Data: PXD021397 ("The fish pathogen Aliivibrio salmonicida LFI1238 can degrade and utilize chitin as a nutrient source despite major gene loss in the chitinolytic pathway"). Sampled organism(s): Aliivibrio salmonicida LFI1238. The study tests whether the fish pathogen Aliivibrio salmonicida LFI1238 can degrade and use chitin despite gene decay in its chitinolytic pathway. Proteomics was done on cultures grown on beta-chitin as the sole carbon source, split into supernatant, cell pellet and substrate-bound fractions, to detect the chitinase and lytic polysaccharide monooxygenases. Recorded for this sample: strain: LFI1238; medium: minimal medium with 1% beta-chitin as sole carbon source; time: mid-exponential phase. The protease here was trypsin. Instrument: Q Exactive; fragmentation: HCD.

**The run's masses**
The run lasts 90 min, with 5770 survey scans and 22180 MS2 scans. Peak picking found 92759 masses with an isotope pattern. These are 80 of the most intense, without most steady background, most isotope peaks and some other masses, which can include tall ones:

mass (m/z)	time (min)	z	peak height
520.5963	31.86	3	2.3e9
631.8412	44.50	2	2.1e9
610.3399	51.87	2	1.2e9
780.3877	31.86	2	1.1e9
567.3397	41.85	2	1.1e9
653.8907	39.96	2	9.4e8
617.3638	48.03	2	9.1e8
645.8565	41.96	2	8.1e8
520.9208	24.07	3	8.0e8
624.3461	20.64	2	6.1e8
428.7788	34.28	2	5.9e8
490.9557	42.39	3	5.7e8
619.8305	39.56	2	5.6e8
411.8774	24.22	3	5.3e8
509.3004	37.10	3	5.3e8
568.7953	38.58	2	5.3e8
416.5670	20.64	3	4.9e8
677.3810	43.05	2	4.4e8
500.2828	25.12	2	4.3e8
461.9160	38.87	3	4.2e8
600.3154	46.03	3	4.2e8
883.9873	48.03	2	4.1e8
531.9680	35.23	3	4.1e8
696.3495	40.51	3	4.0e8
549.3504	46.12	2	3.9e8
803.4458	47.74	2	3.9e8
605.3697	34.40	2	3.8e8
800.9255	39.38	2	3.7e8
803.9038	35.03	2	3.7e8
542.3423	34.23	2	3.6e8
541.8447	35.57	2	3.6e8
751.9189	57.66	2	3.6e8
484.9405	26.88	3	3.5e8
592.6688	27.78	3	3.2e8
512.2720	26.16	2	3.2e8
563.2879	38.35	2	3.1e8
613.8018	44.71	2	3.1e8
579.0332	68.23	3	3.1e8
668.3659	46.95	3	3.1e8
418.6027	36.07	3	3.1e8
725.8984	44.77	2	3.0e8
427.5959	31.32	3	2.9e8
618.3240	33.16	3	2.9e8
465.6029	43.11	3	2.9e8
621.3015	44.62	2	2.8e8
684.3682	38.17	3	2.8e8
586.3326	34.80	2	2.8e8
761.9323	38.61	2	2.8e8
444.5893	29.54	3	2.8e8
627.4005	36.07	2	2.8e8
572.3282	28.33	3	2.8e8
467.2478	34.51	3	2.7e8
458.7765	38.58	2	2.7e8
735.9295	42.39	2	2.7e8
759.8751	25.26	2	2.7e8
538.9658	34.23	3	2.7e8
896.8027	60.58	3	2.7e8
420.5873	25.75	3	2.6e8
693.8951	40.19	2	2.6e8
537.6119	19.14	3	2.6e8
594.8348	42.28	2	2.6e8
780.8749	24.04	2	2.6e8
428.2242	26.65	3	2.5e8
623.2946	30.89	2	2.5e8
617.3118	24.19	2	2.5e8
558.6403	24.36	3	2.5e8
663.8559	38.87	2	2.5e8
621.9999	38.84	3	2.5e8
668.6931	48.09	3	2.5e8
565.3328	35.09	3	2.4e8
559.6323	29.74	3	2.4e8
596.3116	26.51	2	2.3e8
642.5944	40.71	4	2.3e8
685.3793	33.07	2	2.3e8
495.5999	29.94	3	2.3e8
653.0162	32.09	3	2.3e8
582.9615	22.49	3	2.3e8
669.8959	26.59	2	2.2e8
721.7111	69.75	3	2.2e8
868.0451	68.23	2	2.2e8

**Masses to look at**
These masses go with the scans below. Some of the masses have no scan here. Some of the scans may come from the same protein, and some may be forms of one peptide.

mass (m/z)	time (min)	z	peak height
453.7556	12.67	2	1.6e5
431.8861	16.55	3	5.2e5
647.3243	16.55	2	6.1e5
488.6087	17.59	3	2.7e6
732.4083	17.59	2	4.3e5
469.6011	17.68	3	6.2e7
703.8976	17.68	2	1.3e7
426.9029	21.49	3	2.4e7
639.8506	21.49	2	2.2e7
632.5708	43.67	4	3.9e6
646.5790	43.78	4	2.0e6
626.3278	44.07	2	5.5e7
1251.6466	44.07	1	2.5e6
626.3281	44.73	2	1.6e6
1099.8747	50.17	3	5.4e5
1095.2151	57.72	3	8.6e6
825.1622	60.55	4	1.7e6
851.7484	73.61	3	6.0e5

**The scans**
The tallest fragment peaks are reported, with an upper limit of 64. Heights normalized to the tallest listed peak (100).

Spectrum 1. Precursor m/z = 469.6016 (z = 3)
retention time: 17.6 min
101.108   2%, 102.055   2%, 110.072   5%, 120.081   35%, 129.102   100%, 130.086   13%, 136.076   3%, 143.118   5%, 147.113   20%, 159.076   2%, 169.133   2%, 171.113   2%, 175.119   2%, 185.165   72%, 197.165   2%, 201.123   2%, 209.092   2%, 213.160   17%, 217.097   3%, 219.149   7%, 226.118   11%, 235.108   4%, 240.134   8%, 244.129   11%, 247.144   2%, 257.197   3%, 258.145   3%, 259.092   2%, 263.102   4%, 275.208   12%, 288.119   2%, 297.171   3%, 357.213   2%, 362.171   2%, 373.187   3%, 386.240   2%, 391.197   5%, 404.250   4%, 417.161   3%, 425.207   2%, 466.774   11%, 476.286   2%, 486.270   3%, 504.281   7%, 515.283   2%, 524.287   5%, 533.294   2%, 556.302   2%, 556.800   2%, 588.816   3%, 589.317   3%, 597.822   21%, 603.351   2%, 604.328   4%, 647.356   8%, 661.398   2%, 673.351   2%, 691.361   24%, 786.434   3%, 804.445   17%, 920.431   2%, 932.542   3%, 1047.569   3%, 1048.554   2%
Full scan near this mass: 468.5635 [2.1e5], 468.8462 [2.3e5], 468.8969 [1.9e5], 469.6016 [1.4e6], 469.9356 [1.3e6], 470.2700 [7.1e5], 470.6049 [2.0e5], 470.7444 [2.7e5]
Peak identities: [(147.113, "y(1) +K"), (275.208, "y(2) +K"), (404.250, "y(3) +E"), (533.294, "y(4) +E"), (604.328, "y(5) +A"), (691.361, "y(6) +S"), (804.445, "y(7) +I"), (932.542, "y(8) +K"), (466.774, "y(8)(2+)"), (1047.569, "y(9) +D"), (524.287, "y(9)(2+)"), (597.822, "y(10)(2+) +F"), (647.356, "y(11)(2+) +V"), (213.160, "b(2) +IV"), (603.351, "b(5) +FDK"), (129.102, "y(1)-H2O"), (130.086, "y(1)-NH3"), (257.197, "y(2)-H2O"), (386.240, "y(3)-H2O"), (515.283, "y(4)-H2O"), (258.145, "y(4)-H2O(2+)"), (673.351, "y(6)-H2O"), (588.816, "y(10)-H2O(2+)"), (786.434, "b(7)-NH3"), (185.165, "a(2)"), (159.076, "internal SA"), (201.123, "internal IS"), (219.149, "internal VF-CO"), (235.108, "internal FD-CO"), (244.129, "internal DK"), (247.144, "internal VF"), (259.092, "internal EE"), (263.102, "internal FD"), (288.119, "internal SAE"), (357.213, "internal DKI"), (362.171, "internal VFD"), (391.197, "internal FDK"), (417.161, "internal SAEE"), (504.281, "internal FDKI"), (101.108, "immonium K"), (102.055, "immonium E"), (120.081, "immonium F"), (589.317, "y(10)-H2O(2+) isotope")]
Ranked matches:
  IVFDKISAEEKK - 99%

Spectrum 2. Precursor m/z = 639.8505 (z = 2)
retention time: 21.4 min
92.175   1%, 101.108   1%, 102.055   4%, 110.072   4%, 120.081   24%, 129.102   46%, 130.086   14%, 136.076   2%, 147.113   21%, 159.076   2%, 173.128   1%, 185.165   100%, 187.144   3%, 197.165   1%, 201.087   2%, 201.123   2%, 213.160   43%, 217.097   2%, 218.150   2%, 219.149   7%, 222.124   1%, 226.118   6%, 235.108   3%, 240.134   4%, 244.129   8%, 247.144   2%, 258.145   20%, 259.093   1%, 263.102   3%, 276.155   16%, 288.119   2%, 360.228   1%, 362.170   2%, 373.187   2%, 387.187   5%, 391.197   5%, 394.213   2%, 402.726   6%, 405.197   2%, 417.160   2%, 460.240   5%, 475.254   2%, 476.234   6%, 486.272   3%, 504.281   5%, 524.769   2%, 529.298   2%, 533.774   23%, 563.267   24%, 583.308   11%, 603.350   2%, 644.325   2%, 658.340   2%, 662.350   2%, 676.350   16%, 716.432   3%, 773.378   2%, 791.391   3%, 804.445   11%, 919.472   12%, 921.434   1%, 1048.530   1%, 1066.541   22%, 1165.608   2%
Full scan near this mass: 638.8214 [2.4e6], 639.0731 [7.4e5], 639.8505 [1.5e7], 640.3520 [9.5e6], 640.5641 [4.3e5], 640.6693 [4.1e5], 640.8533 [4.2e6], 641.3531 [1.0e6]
Relative to scan 1, this peptide measures about 128.10 Da lighter. Shared peaks include scan 1's b(2), b(5) and y(1). Moved by the same mass: that scan's y(3) to 276.155 (y(2) here), y(4) to 405.197 (y(3) here), y(5) to 476.234 (y(4) here), y(6) to 563.267 (y(5) here), y(7) to 676.350 (y(6) here).
Peak identities: [(147.113, "y(1) +K"), (276.155, "y(2) +E"), (405.197, "y(3) +E"), (476.234, "y(4) +A"), (563.267, "y(5) +S"), (676.350, "y(6) +I"), (804.445, "y(7) +K"), (402.726, "y(7)(2+)"), (919.472, "y(8) +D"), (460.240, "y(8)(2+)"), (1066.541, "y(9) +F"), (533.774, "y(9)(2+)"), (1165.608, "y(10) +V"), (583.308, "y(10)(2+)"), (213.160, "b(2) +IV"), (360.228, "b(3) +F"), (475.254, "b(4) +D"), (603.350, "b(5) +K"), (716.432, "b(6) +I"), (129.102, "y(1)-H2O"), (130.086, "y(1)-NH3"), (258.145, "y(2)-H2O"), (387.187, "y(3)-H2O"), (658.340, "y(6)-H2O"), (394.213, "y(7)-NH3(2+)"), (1048.530, "y(9)-H2O"), (524.769, "y(9)-H2O(2+)"), (185.165, "a(2)"), (159.076, "internal SA"), (173.128, "internal IS-CO"), (201.087, "internal AE"), (201.123, "internal IS"), (219.149, "internal VF-CO"), (235.108, "internal FD-CO"), (244.129, "internal DK"), (247.144, "internal VF"), (259.093, "internal EE"), (263.102, "internal FD"), (288.119, "internal SAE"), (362.170, "internal VFD"), (391.197, "internal FDK"), (417.160, "internal SAEE"), (504.281, "internal FDKI"), (101.108, "immonium K"), (102.055, "immonium E"), (120.081, "immonium F")]
Ranked matches:
  IVFDKISAEEK - 99%

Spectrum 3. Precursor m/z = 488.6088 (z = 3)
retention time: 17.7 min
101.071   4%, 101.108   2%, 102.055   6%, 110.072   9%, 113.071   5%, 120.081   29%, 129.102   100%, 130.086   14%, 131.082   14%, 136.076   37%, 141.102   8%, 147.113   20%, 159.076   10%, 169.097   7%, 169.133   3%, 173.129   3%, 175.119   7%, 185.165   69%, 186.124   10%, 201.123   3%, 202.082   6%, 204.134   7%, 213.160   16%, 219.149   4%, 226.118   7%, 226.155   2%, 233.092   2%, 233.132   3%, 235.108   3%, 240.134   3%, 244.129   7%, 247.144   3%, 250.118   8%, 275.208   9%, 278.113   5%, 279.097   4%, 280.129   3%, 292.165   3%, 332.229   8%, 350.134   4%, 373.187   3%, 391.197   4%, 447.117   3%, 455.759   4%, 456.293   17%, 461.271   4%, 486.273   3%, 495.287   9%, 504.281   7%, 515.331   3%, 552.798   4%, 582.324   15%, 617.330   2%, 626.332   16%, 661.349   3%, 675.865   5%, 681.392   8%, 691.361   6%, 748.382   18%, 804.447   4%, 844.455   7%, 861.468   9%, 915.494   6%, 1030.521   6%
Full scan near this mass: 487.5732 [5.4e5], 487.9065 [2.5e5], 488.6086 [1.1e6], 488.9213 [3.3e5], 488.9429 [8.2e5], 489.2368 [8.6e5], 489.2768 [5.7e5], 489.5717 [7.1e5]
Compared with scan 1, this peptide measures about 57.02 Da heavier. Recurring here: scan 1's b(2) and y(1). Moved by the same mass: that scan's y(2) to 332.229, y(3) to 461.271, y(5) to 661.349, y(6) to 748.382, y(7) to 861.468.
Peak identities: [(147.113, "y(1) +K"), (332.229, "y(2) +K[Carbamidomethyl]"), (461.271, "y(3) +E"), (661.349, "y(5) +AE"), (748.382, "y(6) +S"), (861.468, "y(7) +I"), (495.287, "y(8)(2+) +K"), (552.798, "y(9)(2+) +D"), (626.332, "y(10)(2+) +F"), (675.865, "y(11)(2+) +V"), (213.160, "b(2) +IV"), (129.102, "y(1)-H2O"), (130.086, "y(1)-NH3"), (617.330, "y(10)-H2O(2+)"), (185.165, "a(2)"), (391.197, "internal FDK"), (504.281, "internal FDKI"), (101.108, "immonium K"), (102.055, "immonium E"), (120.081, "immonium F")]
Ranked matches:
  IVFDKISAEEK[Carbamidomethyl]K - 65%
  IVFDKISAEE[Carbamidomethyl]KK - 10%

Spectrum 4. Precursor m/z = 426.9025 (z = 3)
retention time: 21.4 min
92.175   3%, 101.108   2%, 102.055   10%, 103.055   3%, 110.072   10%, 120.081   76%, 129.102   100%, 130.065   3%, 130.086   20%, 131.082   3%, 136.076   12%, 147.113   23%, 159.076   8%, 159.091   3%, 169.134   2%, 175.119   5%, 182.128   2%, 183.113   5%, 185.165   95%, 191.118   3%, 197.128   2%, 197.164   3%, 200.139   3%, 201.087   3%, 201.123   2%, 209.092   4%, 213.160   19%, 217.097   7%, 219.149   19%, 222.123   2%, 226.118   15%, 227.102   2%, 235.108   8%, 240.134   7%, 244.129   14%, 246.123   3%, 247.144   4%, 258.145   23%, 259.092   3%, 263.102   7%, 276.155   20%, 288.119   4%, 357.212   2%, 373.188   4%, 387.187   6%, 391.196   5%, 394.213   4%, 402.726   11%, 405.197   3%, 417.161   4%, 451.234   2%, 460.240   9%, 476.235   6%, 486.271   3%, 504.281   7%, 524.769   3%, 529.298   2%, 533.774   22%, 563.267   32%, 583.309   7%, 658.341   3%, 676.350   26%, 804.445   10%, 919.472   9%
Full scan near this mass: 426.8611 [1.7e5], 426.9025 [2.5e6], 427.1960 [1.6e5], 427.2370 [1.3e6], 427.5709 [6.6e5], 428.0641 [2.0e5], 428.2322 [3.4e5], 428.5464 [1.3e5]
Same neutral mass as scan 2, at another charge and at about the same time. The peaks in common include that scan's y(5), y(6), y(7), y(7)(2+), y(8), y(8)(2+), y(9)(2+) and y(10)(2+).
Peak identities: [(147.113, "y(1) +K"), (276.155, "y(2) +E"), (405.197, "y(3) +E"), (476.235, "y(4) +A"), (563.267, "y(5) +S"), (676.350, "y(6) +I"), (804.445, "y(7) +K"), (402.726, "y(7)(2+)"), (919.472, "y(8) +D"), (460.240, "y(8)(2+)"), (533.774, "y(9)(2+) +F"), (583.309, "y(10)(2+) +V"), (213.160, "b(2) +IV"), (129.102, "y(1)-H2O"), (130.086, "y(1)-NH3"), (258.145, "y(2)-H2O"), (387.187, "y(3)-H2O"), (658.341, "y(6)-H2O"), (394.213, "y(7)-NH3(2+)"), (451.234, "y(8)-H2O(2+)"), (524.769, "y(9)-H2O(2+)"), (185.165, "a(2)"), (131.082, "internal SA-CO"), (159.076, "internal SA"), (183.113, "internal IS-H2O"), (201.087, "internal AE"), (201.123, "internal IS"), (219.149, "internal VF-CO"), (235.108, "internal FD-CO"), (244.129, "internal DK"), (247.144, "internal VF"), (259.092, "internal EE"), (263.102, "internal FD"), (288.119, "internal SAE"), (357.212, "internal DKI"), (391.196, "internal FDK"), (417.161, "internal SAEE"), (504.281, "internal FDKI"), (101.108, "immonium K"), (102.055, "immonium E"), (120.081, "immonium F")]
Ranked matches:
  IVFDKISAEEK - 99%

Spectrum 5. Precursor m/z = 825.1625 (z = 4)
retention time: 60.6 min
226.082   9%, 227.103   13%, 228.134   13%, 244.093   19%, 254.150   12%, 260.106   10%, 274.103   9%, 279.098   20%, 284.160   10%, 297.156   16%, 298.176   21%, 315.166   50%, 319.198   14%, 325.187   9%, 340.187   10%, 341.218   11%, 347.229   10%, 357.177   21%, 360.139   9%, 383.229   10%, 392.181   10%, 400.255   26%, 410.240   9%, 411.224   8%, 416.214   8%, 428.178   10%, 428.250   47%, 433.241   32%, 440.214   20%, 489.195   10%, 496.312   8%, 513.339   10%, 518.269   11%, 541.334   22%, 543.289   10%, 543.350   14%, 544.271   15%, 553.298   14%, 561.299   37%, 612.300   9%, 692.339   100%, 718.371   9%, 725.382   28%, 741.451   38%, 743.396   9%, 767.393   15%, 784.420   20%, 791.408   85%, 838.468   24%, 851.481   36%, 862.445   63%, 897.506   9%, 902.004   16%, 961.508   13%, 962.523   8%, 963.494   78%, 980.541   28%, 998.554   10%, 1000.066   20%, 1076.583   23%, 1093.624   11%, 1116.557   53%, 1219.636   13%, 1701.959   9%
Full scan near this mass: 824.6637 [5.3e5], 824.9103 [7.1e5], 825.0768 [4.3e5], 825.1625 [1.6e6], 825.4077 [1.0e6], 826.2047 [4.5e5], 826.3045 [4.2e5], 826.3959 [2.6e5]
Peak identities: [(319.198, "y(3) +TAK"), (433.241, "y(4) +N"), (561.299, "y(5) +Q"), (315.166, "b(3) +LSN"), (428.250, "b(4) +L"), (541.334, "b(5) +I"), (784.420, "b(7) +NE"), (897.506, "b(8) +L"), (998.554, "b(9) +T"), (416.214, "y(4)-NH3"), (543.289, "y(5)-H2O"), (544.271, "y(5)-NH3"), (297.156, "b(3)-H2O"), (410.240, "b(4)-H2O"), (411.224, "b(4)-NH3"), (767.393, "b(7)-NH3"), (980.541, "b(9)-H2O"), (1093.624, "b(10)-H2O"), (400.255, "a(4)"), (513.339, "a(5)"), (274.103, "internal SAD"), (341.218, "internal NLI"), (357.177, "internal INE")]
Ranked matches:
  LSNLINELTISADNTSSSSEELTAVM[Oxidation]QNTAK - 90%

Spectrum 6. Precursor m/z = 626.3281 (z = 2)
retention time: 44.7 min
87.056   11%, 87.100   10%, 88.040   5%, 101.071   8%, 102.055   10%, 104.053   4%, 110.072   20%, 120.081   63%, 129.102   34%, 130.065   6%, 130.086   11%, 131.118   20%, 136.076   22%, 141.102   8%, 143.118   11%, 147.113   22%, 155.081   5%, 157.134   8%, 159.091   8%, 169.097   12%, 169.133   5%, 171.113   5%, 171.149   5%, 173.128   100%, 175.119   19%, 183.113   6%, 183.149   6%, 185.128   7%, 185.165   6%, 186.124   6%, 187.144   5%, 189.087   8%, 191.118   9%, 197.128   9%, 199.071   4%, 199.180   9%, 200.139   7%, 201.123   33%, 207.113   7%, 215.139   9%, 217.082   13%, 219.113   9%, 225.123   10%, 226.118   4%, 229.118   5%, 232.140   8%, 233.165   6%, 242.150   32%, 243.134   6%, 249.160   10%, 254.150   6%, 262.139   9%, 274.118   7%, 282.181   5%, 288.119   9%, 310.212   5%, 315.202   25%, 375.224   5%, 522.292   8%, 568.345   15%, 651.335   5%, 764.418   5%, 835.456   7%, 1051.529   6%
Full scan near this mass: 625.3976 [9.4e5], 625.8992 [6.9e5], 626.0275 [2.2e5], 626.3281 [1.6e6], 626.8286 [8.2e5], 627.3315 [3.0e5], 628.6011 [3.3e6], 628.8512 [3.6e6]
Peak identities: [(147.113, "y(1) +K"), (262.139, "y(2) +D"), (375.224, "y(3) +I"), (522.292, "y(4) +F"), (651.335, "y(5) +E"), (764.418, "y(6) +L"), (835.456, "y(7) +A"), (1051.529, "y(9) +SE"), (201.123, "b(2) +SL"), (129.102, "y(1)-H2O"), (130.086, "y(1)-NH3"), (183.113, "b(2)-H2O"), (173.128, "a(2)"), (288.119, "internal SEA"), (88.040, "immonium D"), (102.055, "immonium E"), (120.081, "immonium F")]
Ranked matches:
  SLSEALEFIDK - 99%

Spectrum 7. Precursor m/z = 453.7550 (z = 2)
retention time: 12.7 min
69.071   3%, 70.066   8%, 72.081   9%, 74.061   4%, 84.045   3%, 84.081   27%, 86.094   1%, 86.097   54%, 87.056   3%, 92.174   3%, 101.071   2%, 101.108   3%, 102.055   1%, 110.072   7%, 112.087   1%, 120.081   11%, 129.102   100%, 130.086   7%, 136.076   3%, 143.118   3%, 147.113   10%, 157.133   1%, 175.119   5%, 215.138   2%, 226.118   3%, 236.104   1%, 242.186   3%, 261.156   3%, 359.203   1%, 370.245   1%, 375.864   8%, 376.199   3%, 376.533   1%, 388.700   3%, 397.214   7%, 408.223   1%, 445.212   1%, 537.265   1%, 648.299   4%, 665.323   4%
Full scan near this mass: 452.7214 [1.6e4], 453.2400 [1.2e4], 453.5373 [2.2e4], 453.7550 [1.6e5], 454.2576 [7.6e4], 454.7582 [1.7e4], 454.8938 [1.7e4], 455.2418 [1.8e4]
Peak identities: [(147.113, "y(1) +K"), (261.156, "y(2) +N"), (408.223, "y(3) +F"), (537.265, "y(4) +E"), (665.323, "y(5) +Q"), (397.214, "y(6)(2+) +K"), (242.186, "b(2) +IK"), (370.245, "b(3) +Q"), (129.102, "y(1)-H2O"), (130.086, "y(1)-NH3"), (648.299, "y(5)-NH3"), (388.700, "y(6)-NH3(2+)"), (84.045, "immonium E-H2O"), (84.081, "immonium K-NH3"), (86.097, "immonium L/I"), (87.056, "immonium N"), (101.071, "immonium Q"), (101.108, "immonium K"), (102.055, "immonium E"), (120.081, "immonium F")]
Ranked matches:
  IKQEFNK - 99%

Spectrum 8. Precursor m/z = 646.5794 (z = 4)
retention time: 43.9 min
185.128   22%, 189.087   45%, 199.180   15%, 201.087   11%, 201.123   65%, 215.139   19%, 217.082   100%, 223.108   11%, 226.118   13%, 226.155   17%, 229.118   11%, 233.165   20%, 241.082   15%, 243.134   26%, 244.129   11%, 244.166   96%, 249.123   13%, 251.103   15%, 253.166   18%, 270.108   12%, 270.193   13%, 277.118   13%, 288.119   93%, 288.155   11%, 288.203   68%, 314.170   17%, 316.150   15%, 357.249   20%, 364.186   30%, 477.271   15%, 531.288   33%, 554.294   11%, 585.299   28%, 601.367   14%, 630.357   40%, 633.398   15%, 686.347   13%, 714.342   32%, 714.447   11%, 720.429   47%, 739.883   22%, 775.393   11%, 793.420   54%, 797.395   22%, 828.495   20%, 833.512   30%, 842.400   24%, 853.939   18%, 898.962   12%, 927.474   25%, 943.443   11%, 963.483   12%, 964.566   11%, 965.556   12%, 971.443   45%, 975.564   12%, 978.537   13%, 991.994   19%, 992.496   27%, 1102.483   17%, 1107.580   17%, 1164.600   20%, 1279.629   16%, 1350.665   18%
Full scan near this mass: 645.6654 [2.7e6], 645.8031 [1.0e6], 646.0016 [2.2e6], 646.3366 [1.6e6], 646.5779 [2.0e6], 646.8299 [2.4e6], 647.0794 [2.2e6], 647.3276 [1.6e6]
Peak identities: [(288.203, "y(2) +IR"), (531.288, "y(4) +NE"), (630.357, "y(5) +V"), (793.420, "y(6) +Y"), (978.537, "y(7) +K[Carbamidomethyl]"), (1107.580, "y(8) +E"), (554.294, "y(8)(2+)"), (1164.600, "y(9) +G"), (1279.629, "y(10) +D"), (1350.665, "y(11) +A"), (739.883, "y(12)(2+) +K"), (797.395, "y(13)(2+) +D"), (853.939, "y(14)(2+) +I"), (927.474, "y(15)(2+) +F"), (991.994, "y(16)(2+) +E"), (201.123, "b(2) +SL"), (288.155, "b(3) +S"), (270.193, "y(2)-H2O"), (270.108, "internal SEA-H2O"), (288.119, "internal SEA"), (314.170, "internal EAL"), (992.496, "y(16)(2+) isotope")]
Ranked matches:
  SLSEALEFIDKADGEK[Carbamidomethyl]YVNEIR - 90%

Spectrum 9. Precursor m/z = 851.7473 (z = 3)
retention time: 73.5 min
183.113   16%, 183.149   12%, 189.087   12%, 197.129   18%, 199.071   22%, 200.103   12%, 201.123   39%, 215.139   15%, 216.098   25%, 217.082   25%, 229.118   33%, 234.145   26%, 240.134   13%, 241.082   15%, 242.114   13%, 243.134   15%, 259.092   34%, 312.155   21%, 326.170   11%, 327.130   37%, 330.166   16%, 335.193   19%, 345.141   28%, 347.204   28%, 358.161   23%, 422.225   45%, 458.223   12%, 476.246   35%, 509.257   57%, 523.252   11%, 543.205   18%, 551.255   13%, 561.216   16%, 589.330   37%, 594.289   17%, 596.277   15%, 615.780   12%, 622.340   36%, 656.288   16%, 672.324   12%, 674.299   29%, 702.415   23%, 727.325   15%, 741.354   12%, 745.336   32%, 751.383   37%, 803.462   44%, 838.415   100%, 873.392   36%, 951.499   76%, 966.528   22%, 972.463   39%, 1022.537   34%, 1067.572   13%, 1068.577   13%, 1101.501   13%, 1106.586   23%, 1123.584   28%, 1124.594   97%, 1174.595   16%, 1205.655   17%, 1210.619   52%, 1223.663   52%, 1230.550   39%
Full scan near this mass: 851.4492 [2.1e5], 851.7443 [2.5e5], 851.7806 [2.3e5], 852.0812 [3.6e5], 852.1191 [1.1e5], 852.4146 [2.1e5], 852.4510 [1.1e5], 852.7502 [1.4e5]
Peak identities: [(234.145, "y(2) +SK"), (335.193, "y(3) +T"), (422.225, "y(4) +S"), (509.257, "y(5) +S"), (622.340, "y(6) +L"), (751.383, "y(7) +E"), (838.415, "y(8) +S"), (951.499, "y(9) +I"), (1022.537, "y(10) +A"), (1123.584, "y(11) +T"), (1210.619, "y(12) +S"), (217.082, "b(2) +N[Deamidated]T"), (345.141, "b(3) +Q"), (561.216, "b(5) +SE"), (674.299, "b(6) +L"), (745.336, "b(7) +A"), (873.392, "b(8) +Q"), (972.463, "b(9) +V"), (1101.501, "b(10) +E"), (1230.550, "b(11) +E"), (199.071, "b(2)-H2O"), (327.130, "b(3)-H2O"), (543.205, "b(5)-H2O"), (656.288, "b(6)-H2O"), (727.325, "b(7)-H2O"), (189.087, "a(2)"), (183.113, "internal IS-H2O"), (200.103, "internal AQ"), (201.123, "internal IS"), (215.139, "internal EL-CO"), (216.098, "internal QS"), (229.118, "internal VE"), (241.082, "internal EE-H2O"), (243.134, "internal EL"), (259.092, "internal EE"), (312.155, "internal SEL-H2O"), (330.166, "internal SEL"), (358.161, "internal VEE"), (458.223, "internal QSEL")]
Ranked matches:
  N[Deamidated]TQSELAQVEEISTAISELSSTSK - 90%

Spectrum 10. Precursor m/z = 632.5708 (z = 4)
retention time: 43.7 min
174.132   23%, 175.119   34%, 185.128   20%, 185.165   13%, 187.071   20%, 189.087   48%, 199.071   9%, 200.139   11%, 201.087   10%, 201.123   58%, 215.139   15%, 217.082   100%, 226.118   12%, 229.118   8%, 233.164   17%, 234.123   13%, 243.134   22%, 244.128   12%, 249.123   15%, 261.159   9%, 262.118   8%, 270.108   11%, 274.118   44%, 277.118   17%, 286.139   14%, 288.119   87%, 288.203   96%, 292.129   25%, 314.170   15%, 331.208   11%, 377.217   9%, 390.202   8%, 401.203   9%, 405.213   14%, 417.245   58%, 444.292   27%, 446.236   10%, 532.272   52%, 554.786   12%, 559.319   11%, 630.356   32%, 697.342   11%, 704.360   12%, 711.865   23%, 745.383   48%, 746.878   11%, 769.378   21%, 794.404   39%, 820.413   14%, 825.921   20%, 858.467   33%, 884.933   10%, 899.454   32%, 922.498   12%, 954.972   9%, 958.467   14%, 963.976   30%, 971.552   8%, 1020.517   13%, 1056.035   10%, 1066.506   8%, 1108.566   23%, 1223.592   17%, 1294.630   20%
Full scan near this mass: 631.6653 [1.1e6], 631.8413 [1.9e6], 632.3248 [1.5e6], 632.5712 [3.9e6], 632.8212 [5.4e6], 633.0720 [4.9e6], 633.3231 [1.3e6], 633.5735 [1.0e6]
Compared with scan 8, this peptide measures about 56.03 Da lighter. Recurring here: scan 8's b(2) and y(2). Shifted by that mass, divided by the ion's charge: that scan's y(7) to 922.498, y(9) to 1108.566, y(10) to 1223.592, y(11) to 1294.630, y(12)(2+) to 711.865.
Peak identities: [(175.119, "y(1) +R"), (288.203, "y(2) +I"), (417.245, "y(3) +E"), (532.272, "y(4) +N[Deamidated]"), (794.404, "y(6) +YV"), (922.498, "y(7) +K"), (1108.566, "y(9) +GE"), (554.786, "y(9)(2+)"), (1223.592, "y(10) +D"), (1294.630, "y(11) +A"), (711.865, "y(12)(2+) +K"), (769.378, "y(13)(2+) +D"), (825.921, "y(14)(2+) +I"), (899.454, "y(15)(2+) +F"), (963.976, "y(16)(2+) +E"), (1020.517, "y(17)(2+) +L"), (1056.035, "y(18)(2+) +A"), (704.360, "y(18)(3+)"), (201.123, "b(2) +SL"), (954.972, "y(16)-H2O(2+)"), (185.128, "internal AL"), (187.071, "internal AD"), (189.087, "internal SE-CO"), (199.071, "internal SE-H2O"), (200.139, "internal KA"), (201.087, "internal EA"), (215.139, "internal LE-CO"), (217.082, "internal SE"), (229.118, "internal ID"), (233.164, "internal FI-CO"), (243.134, "internal LE"), (244.128, "internal DK"), (249.123, "internal EF-CO"), (261.159, "internal FI"), (270.108, "internal SEA-H2O"), (277.118, "internal EF"), (288.119, "internal SEA"), (314.170, "internal EAL"), (390.202, "internal LEF"), (401.203, "internal LSEA")]
Ranked matches:
  SLSEALEFIDKADGEKYVN[Deamidated]EIR - 98%

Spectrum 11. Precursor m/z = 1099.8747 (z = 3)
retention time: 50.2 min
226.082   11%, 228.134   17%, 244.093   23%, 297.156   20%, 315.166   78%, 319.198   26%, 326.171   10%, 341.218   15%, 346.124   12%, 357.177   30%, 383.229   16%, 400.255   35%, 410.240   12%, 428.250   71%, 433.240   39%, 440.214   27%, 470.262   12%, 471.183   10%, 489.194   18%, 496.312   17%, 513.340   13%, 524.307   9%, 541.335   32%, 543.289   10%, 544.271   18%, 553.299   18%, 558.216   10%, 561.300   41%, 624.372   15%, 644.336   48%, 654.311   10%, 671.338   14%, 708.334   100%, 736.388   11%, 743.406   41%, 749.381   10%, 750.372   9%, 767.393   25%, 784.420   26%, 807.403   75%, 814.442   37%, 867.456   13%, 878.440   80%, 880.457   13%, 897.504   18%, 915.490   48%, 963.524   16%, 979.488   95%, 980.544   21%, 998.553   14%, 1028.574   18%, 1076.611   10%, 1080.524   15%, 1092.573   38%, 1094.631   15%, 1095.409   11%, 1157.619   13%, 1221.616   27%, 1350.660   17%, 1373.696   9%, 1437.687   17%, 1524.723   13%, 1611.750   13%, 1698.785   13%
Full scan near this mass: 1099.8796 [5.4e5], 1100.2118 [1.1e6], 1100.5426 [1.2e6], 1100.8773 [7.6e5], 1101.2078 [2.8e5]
The same neutral mass as scan 5, at another charge, but 10 min earlier. Shared peaks include scan 5's b(4), b(5), b(7), b(8), b(9), y(3), y(4) and y(5).
Peak identities: [(319.198, "y(3) +TAK"), (433.240, "y(4) +N"), (561.300, "y(5) +Q"), (708.334, "y(6) +M[Oxidation]"), (807.403, "y(7) +V"), (878.440, "y(8) +A"), (979.488, "y(9) +T"), (1092.573, "y(10) +L"), (1221.616, "y(11) +E"), (1350.660, "y(12) +E"), (1437.687, "y(13) +S"), (1524.723, "y(14) +S"), (1611.750, "y(15) +S"), (1698.785, "y(16) +S"), (315.166, "b(3) +LSN"), (428.250, "b(4) +L"), (541.335, "b(5) +I"), (784.420, "b(7) +NE"), (897.504, "b(8) +L"), (998.553, "b(9) +T"), (543.289, "y(5)-H2O"), (544.271, "y(5)-NH3"), (644.336, "y(6)-CH4SO"), (743.406, "y(7)-CH4SO"), (814.442, "y(8)-CH4SO"), (915.490, "y(9)-CH4SO"), (1028.574, "y(10)-CH4SO"), (1157.619, "y(11)-CH4SO"), (1373.696, "y(13)-CH4SO"), (297.156, "b(3)-H2O"), (410.240, "b(4)-H2O"), (524.307, "b(5)-NH3"), (767.393, "b(7)-NH3"), (980.544, "b(9)-H2O"), (400.255, "a(4)"), (513.340, "a(5)"), (226.082, "internal NE-H2O"), (228.134, "internal NL"), (244.093, "internal NE"), (341.218, "internal NLI"), (346.124, "internal SEE"), (357.177, "internal INE"), (470.262, "internal LINE")]
Ranked matches:
  LSNLINELTISADNTSSSSEELTAVM[Oxidation]QNTAK - 98%

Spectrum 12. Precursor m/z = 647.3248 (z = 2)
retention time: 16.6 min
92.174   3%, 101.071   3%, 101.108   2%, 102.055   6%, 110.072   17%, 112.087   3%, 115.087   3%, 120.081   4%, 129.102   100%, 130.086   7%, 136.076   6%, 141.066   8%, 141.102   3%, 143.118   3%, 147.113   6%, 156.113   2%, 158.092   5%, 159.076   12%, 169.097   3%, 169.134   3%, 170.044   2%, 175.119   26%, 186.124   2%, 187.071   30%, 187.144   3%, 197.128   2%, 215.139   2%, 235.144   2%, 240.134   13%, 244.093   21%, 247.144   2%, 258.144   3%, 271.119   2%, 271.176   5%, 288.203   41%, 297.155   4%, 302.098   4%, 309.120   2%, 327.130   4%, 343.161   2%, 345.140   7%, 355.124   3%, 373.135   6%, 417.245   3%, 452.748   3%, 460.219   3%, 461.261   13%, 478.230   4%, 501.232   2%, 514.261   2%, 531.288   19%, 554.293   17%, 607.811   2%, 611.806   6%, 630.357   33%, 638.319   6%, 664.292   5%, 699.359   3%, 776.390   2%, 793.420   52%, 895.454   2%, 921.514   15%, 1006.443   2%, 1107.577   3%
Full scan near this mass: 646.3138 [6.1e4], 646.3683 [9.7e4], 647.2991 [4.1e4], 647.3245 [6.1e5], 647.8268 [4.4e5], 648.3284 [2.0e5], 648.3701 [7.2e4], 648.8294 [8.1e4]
Relative to scan 8, the neutral mass is about 1289.65 Da lighter. Recurring here: that scan's y(2), y(4), y(5) and y(6).
Peak identities: [(175.119, "y(1) +R"), (288.203, "y(2) +I"), (417.245, "y(3) +E"), (531.288, "y(4) +N"), (630.357, "y(5) +V"), (793.420, "y(6) +Y"), (921.514, "y(7) +K"), (461.261, "y(7)(2+)"), (1107.577, "y(9) +GE"), (554.293, "y(9)(2+)"), (611.806, "y(10)(2+) +D"), (187.071, "b(2) +AD"), (244.093, "b(3) +G"), (373.135, "b(4) +E"), (501.232, "b(5) +K"), (664.292, "b(6) +Y"), (1006.443, "b(9) +VNE"), (158.092, "y(1)-NH3"), (271.176, "y(2)-NH3"), (514.261, "y(4)-NH3"), (776.390, "y(6)-NH3"), (452.748, "y(7)-NH3(2+)"), (355.124, "b(4)-H2O"), (159.076, "a(2)"), (345.140, "a(4)"), (638.319, "precursor-H2O(2+)"), (240.134, "internal EK-H2O"), (258.144, "internal EK"), (302.098, "internal DGE"), (343.161, "internal VNE"), (478.230, "internal GEKY"), (101.108, "immonium K"), (102.055, "immonium E"), (112.087, "immonium R-NH3"), (136.076, "immonium Y")]
Ranked matches:
  ADGEKYVNEIR - 99%

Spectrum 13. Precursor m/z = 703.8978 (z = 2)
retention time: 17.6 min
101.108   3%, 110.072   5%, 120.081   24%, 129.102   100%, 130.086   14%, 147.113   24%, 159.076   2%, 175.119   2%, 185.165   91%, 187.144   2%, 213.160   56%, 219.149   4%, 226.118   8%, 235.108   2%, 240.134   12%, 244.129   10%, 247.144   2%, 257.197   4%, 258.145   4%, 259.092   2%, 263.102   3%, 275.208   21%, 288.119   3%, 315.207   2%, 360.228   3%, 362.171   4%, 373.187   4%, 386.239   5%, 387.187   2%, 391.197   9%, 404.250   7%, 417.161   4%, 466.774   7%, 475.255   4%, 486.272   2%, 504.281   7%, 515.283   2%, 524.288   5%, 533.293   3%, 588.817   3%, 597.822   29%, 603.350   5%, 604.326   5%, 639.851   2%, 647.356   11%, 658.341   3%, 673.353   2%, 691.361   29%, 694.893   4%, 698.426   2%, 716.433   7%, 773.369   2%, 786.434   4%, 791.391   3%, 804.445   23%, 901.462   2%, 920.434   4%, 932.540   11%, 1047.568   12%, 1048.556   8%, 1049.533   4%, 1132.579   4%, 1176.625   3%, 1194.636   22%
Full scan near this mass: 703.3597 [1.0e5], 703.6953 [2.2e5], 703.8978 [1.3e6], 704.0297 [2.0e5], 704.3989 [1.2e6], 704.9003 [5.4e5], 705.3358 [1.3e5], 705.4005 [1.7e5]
The same neutral mass as scan 1, at another charge and at about the same time. The peaks in common include that scan's y(6), y(7), y(8), y(8)(2+), y(9), y(9)(2+), y(10)(2+) and y(11)(2+).
Peak identities: [(147.113, "y(1) +K"), (275.208, "y(2) +K"), (404.250, "y(3) +E"), (533.293, "y(4) +E"), (604.326, "y(5) +A"), (691.361, "y(6) +S"), (804.445, "y(7) +I"), (932.540, "y(8) +K"), (466.774, "y(8)(2+)"), (1047.568, "y(9) +D"), (524.288, "y(9)(2+)"), (1194.636, "y(10) +F"), (597.822, "y(10)(2+)"), (647.356, "y(11)(2+) +V"), (213.160, "b(2) +IV"), (360.228, "b(3) +F"), (475.255, "b(4) +D"), (603.350, "b(5) +K"), (716.433, "b(6) +I"), (1132.579, "b(10)"), (129.102, "y(1)-H2O"), (130.086, "y(1)-NH3"), (257.197, "y(2)-H2O"), (386.239, "y(3)-H2O"), (515.283, "y(4)-H2O"), (673.353, "y(6)-H2O"), (1176.625, "y(10)-H2O"), (588.817, "y(10)-H2O(2+)"), (698.426, "b(6)-H2O"), (786.434, "b(7)-NH3"), (185.165, "a(2)"), (694.893, "precursor-H2O(2+)"), (159.076, "internal SA"), (219.149, "internal VF-CO"), (235.108, "internal FD-CO"), (240.134, "internal EK-H2O"), (244.129, "internal DK"), (247.144, "internal VF"), (258.145, "internal EK"), (259.092, "internal EE"), (263.102, "internal FD"), (288.119, "internal SAE"), (362.171, "internal VFD"), (387.187, "internal EEK"), (391.197, "internal FDK"), (417.161, "internal SAEE"), (504.281, "internal FDKI"), (101.108, "immonium K"), (120.081, "immonium F")]
Ranked matches:
  IVFDKISAEEKK - 99%

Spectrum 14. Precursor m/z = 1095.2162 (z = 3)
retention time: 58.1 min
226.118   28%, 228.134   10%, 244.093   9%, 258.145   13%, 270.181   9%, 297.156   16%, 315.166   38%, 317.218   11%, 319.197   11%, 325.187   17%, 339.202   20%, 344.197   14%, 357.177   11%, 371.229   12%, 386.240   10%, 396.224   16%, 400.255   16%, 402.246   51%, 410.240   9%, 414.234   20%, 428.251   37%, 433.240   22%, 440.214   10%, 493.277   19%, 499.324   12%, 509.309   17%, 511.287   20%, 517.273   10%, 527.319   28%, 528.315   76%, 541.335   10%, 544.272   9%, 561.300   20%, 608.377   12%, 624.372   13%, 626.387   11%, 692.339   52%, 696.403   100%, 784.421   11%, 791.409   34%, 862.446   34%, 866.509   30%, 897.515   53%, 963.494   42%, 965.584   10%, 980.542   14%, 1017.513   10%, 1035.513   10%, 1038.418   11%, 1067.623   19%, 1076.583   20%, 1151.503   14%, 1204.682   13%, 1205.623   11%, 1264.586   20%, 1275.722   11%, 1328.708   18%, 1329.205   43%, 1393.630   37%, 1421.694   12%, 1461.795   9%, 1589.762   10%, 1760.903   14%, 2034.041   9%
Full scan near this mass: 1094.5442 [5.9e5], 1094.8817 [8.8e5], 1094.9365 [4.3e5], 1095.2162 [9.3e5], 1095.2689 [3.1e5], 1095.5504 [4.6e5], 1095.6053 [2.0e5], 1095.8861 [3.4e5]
Peak identities: [(319.197, "y(3) +TAK"), (433.240, "y(4) +N"), (561.300, "y(5) +Q"), (692.339, "y(6) +M"), (791.409, "y(7) +V"), (862.446, "y(8) +A"), (963.494, "y(9) +T"), (1076.583, "y(10) +L"), (1205.623, "y(11) +E"), (1421.694, "y(13) +SE"), (315.166, "b(3) +LSN"), (428.251, "b(4) +L"), (541.335, "b(5) +I"), (784.421, "b(7) +NE"), (544.272, "y(5)-NH3"), (297.156, "b(3)-H2O"), (410.240, "b(4)-H2O"), (980.542, "b(9)-H2O"), (400.255, "a(4)"), (357.177, "internal INE")]
Ranked matches:
  LSNLINELTISADNTSSSSEELTAVMQNTAK selected as M+2 - 85%

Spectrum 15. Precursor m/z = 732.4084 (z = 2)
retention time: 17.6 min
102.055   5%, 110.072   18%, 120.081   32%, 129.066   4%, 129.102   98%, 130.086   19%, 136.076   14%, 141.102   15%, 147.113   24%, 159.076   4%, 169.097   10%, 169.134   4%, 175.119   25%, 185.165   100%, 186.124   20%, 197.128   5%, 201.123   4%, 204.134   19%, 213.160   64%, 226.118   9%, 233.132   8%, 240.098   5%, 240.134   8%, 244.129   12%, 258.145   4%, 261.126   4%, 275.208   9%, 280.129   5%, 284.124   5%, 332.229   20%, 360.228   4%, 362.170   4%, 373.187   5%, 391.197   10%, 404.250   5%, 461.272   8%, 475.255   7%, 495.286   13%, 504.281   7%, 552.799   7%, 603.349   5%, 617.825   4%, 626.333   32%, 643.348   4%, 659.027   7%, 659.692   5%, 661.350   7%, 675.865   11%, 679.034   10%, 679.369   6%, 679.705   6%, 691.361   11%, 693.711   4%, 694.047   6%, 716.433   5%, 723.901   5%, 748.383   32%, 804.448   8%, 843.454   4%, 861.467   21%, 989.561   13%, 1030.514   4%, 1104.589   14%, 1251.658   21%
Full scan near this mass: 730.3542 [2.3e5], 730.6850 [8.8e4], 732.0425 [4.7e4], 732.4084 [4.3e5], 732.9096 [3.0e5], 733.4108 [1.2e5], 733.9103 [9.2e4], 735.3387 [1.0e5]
Against scan 1, the neutral mass is about 57.02 Da heavier. Shared peaks include that scan's b(2), b(5) and y(1). Shifted by that mass: that scan's y(2) to 332.229, y(3) to 461.272, y(5) to 661.350, y(6) to 748.383, y(7) to 861.467.
Peak identities: [(147.113, "y(1) +K"), (332.229, "y(2) +K[Carbamidomethyl]"), (461.272, "y(3) +E"), (661.350, "y(5) +AE"), (748.383, "y(6) +S"), (861.467, "y(7) +I"), (989.561, "y(8) +K"), (495.286, "y(8)(2+)"), (1104.589, "y(9) +D"), (552.799, "y(9)(2+)"), (1251.658, "y(10) +F"), (626.333, "y(10)(2+)"), (675.865, "y(11)(2+) +V"), (213.160, "b(2) +IV"), (360.228, "b(3) +F"), (475.255, "b(4) +D"), (603.349, "b(5) +K"), (716.433, "b(6) +I"), (129.102, "y(1)-H2O"), (130.086, "y(1)-NH3"), (843.454, "y(7)-H2O"), (617.825, "y(10)-NH3(2+)"), (185.165, "a(2)"), (723.901, "precursor-NH3(2+)"), (159.076, "internal SA"), (201.123, "internal IS"), (244.129, "internal DK"), (362.170, "internal VFD"), (391.197, "internal FDK"), (504.281, "internal FDKI"), (102.055, "immonium E"), (120.081, "immonium F")]
Ranked matches:
  IVFDKISAEEK[Carbamidomethyl]K - 60%
  IVFDKISAEE[Carbamidomethyl]KK - 5%
  IVFDKISAE[Carbamidomethyl]EKK - 5%

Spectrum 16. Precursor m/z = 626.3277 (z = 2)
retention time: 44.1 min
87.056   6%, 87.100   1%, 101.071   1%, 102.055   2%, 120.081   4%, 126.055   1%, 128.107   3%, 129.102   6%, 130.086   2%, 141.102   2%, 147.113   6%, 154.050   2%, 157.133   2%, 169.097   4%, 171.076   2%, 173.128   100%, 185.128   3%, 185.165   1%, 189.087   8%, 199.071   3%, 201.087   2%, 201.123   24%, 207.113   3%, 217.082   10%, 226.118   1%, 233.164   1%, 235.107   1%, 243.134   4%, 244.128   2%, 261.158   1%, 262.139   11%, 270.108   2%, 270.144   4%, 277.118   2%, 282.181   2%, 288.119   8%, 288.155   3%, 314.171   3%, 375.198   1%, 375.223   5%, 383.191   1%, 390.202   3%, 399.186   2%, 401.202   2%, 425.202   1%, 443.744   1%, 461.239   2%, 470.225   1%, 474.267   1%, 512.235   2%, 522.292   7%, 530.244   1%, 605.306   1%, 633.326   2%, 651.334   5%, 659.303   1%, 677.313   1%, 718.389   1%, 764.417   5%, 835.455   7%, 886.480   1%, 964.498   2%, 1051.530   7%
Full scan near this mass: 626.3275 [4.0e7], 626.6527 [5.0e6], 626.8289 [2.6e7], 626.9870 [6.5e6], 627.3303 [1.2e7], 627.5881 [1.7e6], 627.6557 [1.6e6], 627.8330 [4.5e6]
The same precursor as scan 6. Recurring here: scan 6's y(1), y(2), y(3), y(4), y(5), y(6), y(7) and y(9).
Peak identities: [(147.113, "y(1) +K"), (262.139, "y(2) +D"), (375.223, "y(3) +I"), (522.292, "y(4) +F"), (651.334, "y(5) +E"), (764.417, "y(6) +L"), (835.455, "y(7) +A"), (964.498, "y(8) +E"), (1051.530, "y(9) +S"), (201.123, "b(2) +SL"), (288.155, "b(3) +S"), (129.102, "y(1)-H2O"), (130.086, "y(1)-NH3"), (244.128, "y(2)-H2O"), (633.326, "y(5)-H2O"), (270.144, "b(3)-H2O"), (399.186, "b(4)-H2O"), (470.225, "b(5)-H2O"), (173.128, "a(2)"), (157.133, "internal AL-CO"), (185.128, "internal AL"), (189.087, "internal SE-CO"), (199.071, "internal SE-H2O"), (201.087, "internal EA"), (217.082, "internal SE"), (243.134, "internal LE"), (270.108, "internal SEA-H2O"), (277.118, "internal EF"), (288.119, "internal SEA"), (314.171, "internal EAL"), (390.202, "internal LEF"), (401.202, "internal LSEA"), (461.239, "internal ALEF"), (102.055, "immonium E"), (120.081, "immonium F")]
Ranked matches:
  SLSEALEFIDK - 99%
Looks chimeric with: SFQDSGLTGVPALMVNNK/3 at m/z 626.65, with b(2) 235.107, y(2) 261.158, y(3) 375.198, y(4) 474.267, y(5) 605.306, y(6) 718.389, y(8) 886.480

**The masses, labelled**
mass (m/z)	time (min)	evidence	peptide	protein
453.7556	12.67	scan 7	IKQEFNK	Methyl-accepting chemotaxis protein (B6EQF2)
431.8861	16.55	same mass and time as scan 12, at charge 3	ADGEKYVNEIR	Methyl-accepting chemotaxis protein (B6EQF2)
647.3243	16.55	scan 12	ADGEKYVNEIR	Methyl-accepting chemotaxis protein (B6EQF2)
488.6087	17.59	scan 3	IVFDKISAEEK[Carbamidomethyl]K (uncertain)	Methyl-accepting chemotaxis protein (B6EQF2), if the peptide is right
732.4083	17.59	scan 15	IVFDKISAEEK[Carbamidomethyl]K (uncertain)	Methyl-accepting chemotaxis protein (B6EQF2), if the peptide is right
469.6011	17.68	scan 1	IVFDKISAEEKK	Methyl-accepting chemotaxis protein (B6EQF2)
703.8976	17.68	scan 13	IVFDKISAEEKK	Methyl-accepting chemotaxis protein (B6EQF2)
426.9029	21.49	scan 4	IVFDKISAEEK	Methyl-accepting chemotaxis protein (B6EQF2)
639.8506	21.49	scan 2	IVFDKISAEEK	Methyl-accepting chemotaxis protein (B6EQF2)
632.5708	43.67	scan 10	SLSEALEFIDKADGEKYVN[Deamidated]EIR	Methyl-accepting chemotaxis protein (B6EQF2)
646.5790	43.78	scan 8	SLSEALEFIDKADGEK[Carbamidomethyl]YVNEIR	Methyl-accepting chemotaxis protein (B6EQF2)
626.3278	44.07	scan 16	SLSEALEFIDK	Methyl-accepting chemotaxis protein (B6EQF2)
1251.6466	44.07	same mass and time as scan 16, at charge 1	SLSEALEFIDK	Methyl-accepting chemotaxis protein (B6EQF2)
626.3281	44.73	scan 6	SLSEALEFIDK	Methyl-accepting chemotaxis protein (B6EQF2)
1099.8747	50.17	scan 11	LSNLINELTISADNTSSSSEELTAVM[Oxidation]QNTAK	Methyl-accepting chemotaxis protein (B6EQF2)
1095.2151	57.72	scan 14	LSNLINELTISADNTSSSSEELTAVMQNTAK selected as M+2	Methyl-accepting chemotaxis protein (B6EQF2)
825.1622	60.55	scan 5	LSNLINELTISADNTSSSSEELTAVM[Oxidation]QNTAK	Methyl-accepting chemotaxis protein (B6EQF2)
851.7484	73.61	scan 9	N[Deamidated]TQSELAQVEEISTAISELSSTSK	Methyl-accepting chemotaxis protein (B6EQF2)

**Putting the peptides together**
- Scans 1, 2, 4, 5, 6, 7, 8, 9, 10, 11, 12, 13, 14 and 16: 8 peptides of Methyl-accepting chemotaxis protein (VSAL_II0170, B6EQF2). These scans cover residues 140-173, 249-255 and 260-314 of its 543 residues. Scans 3 and 15 may belong here too.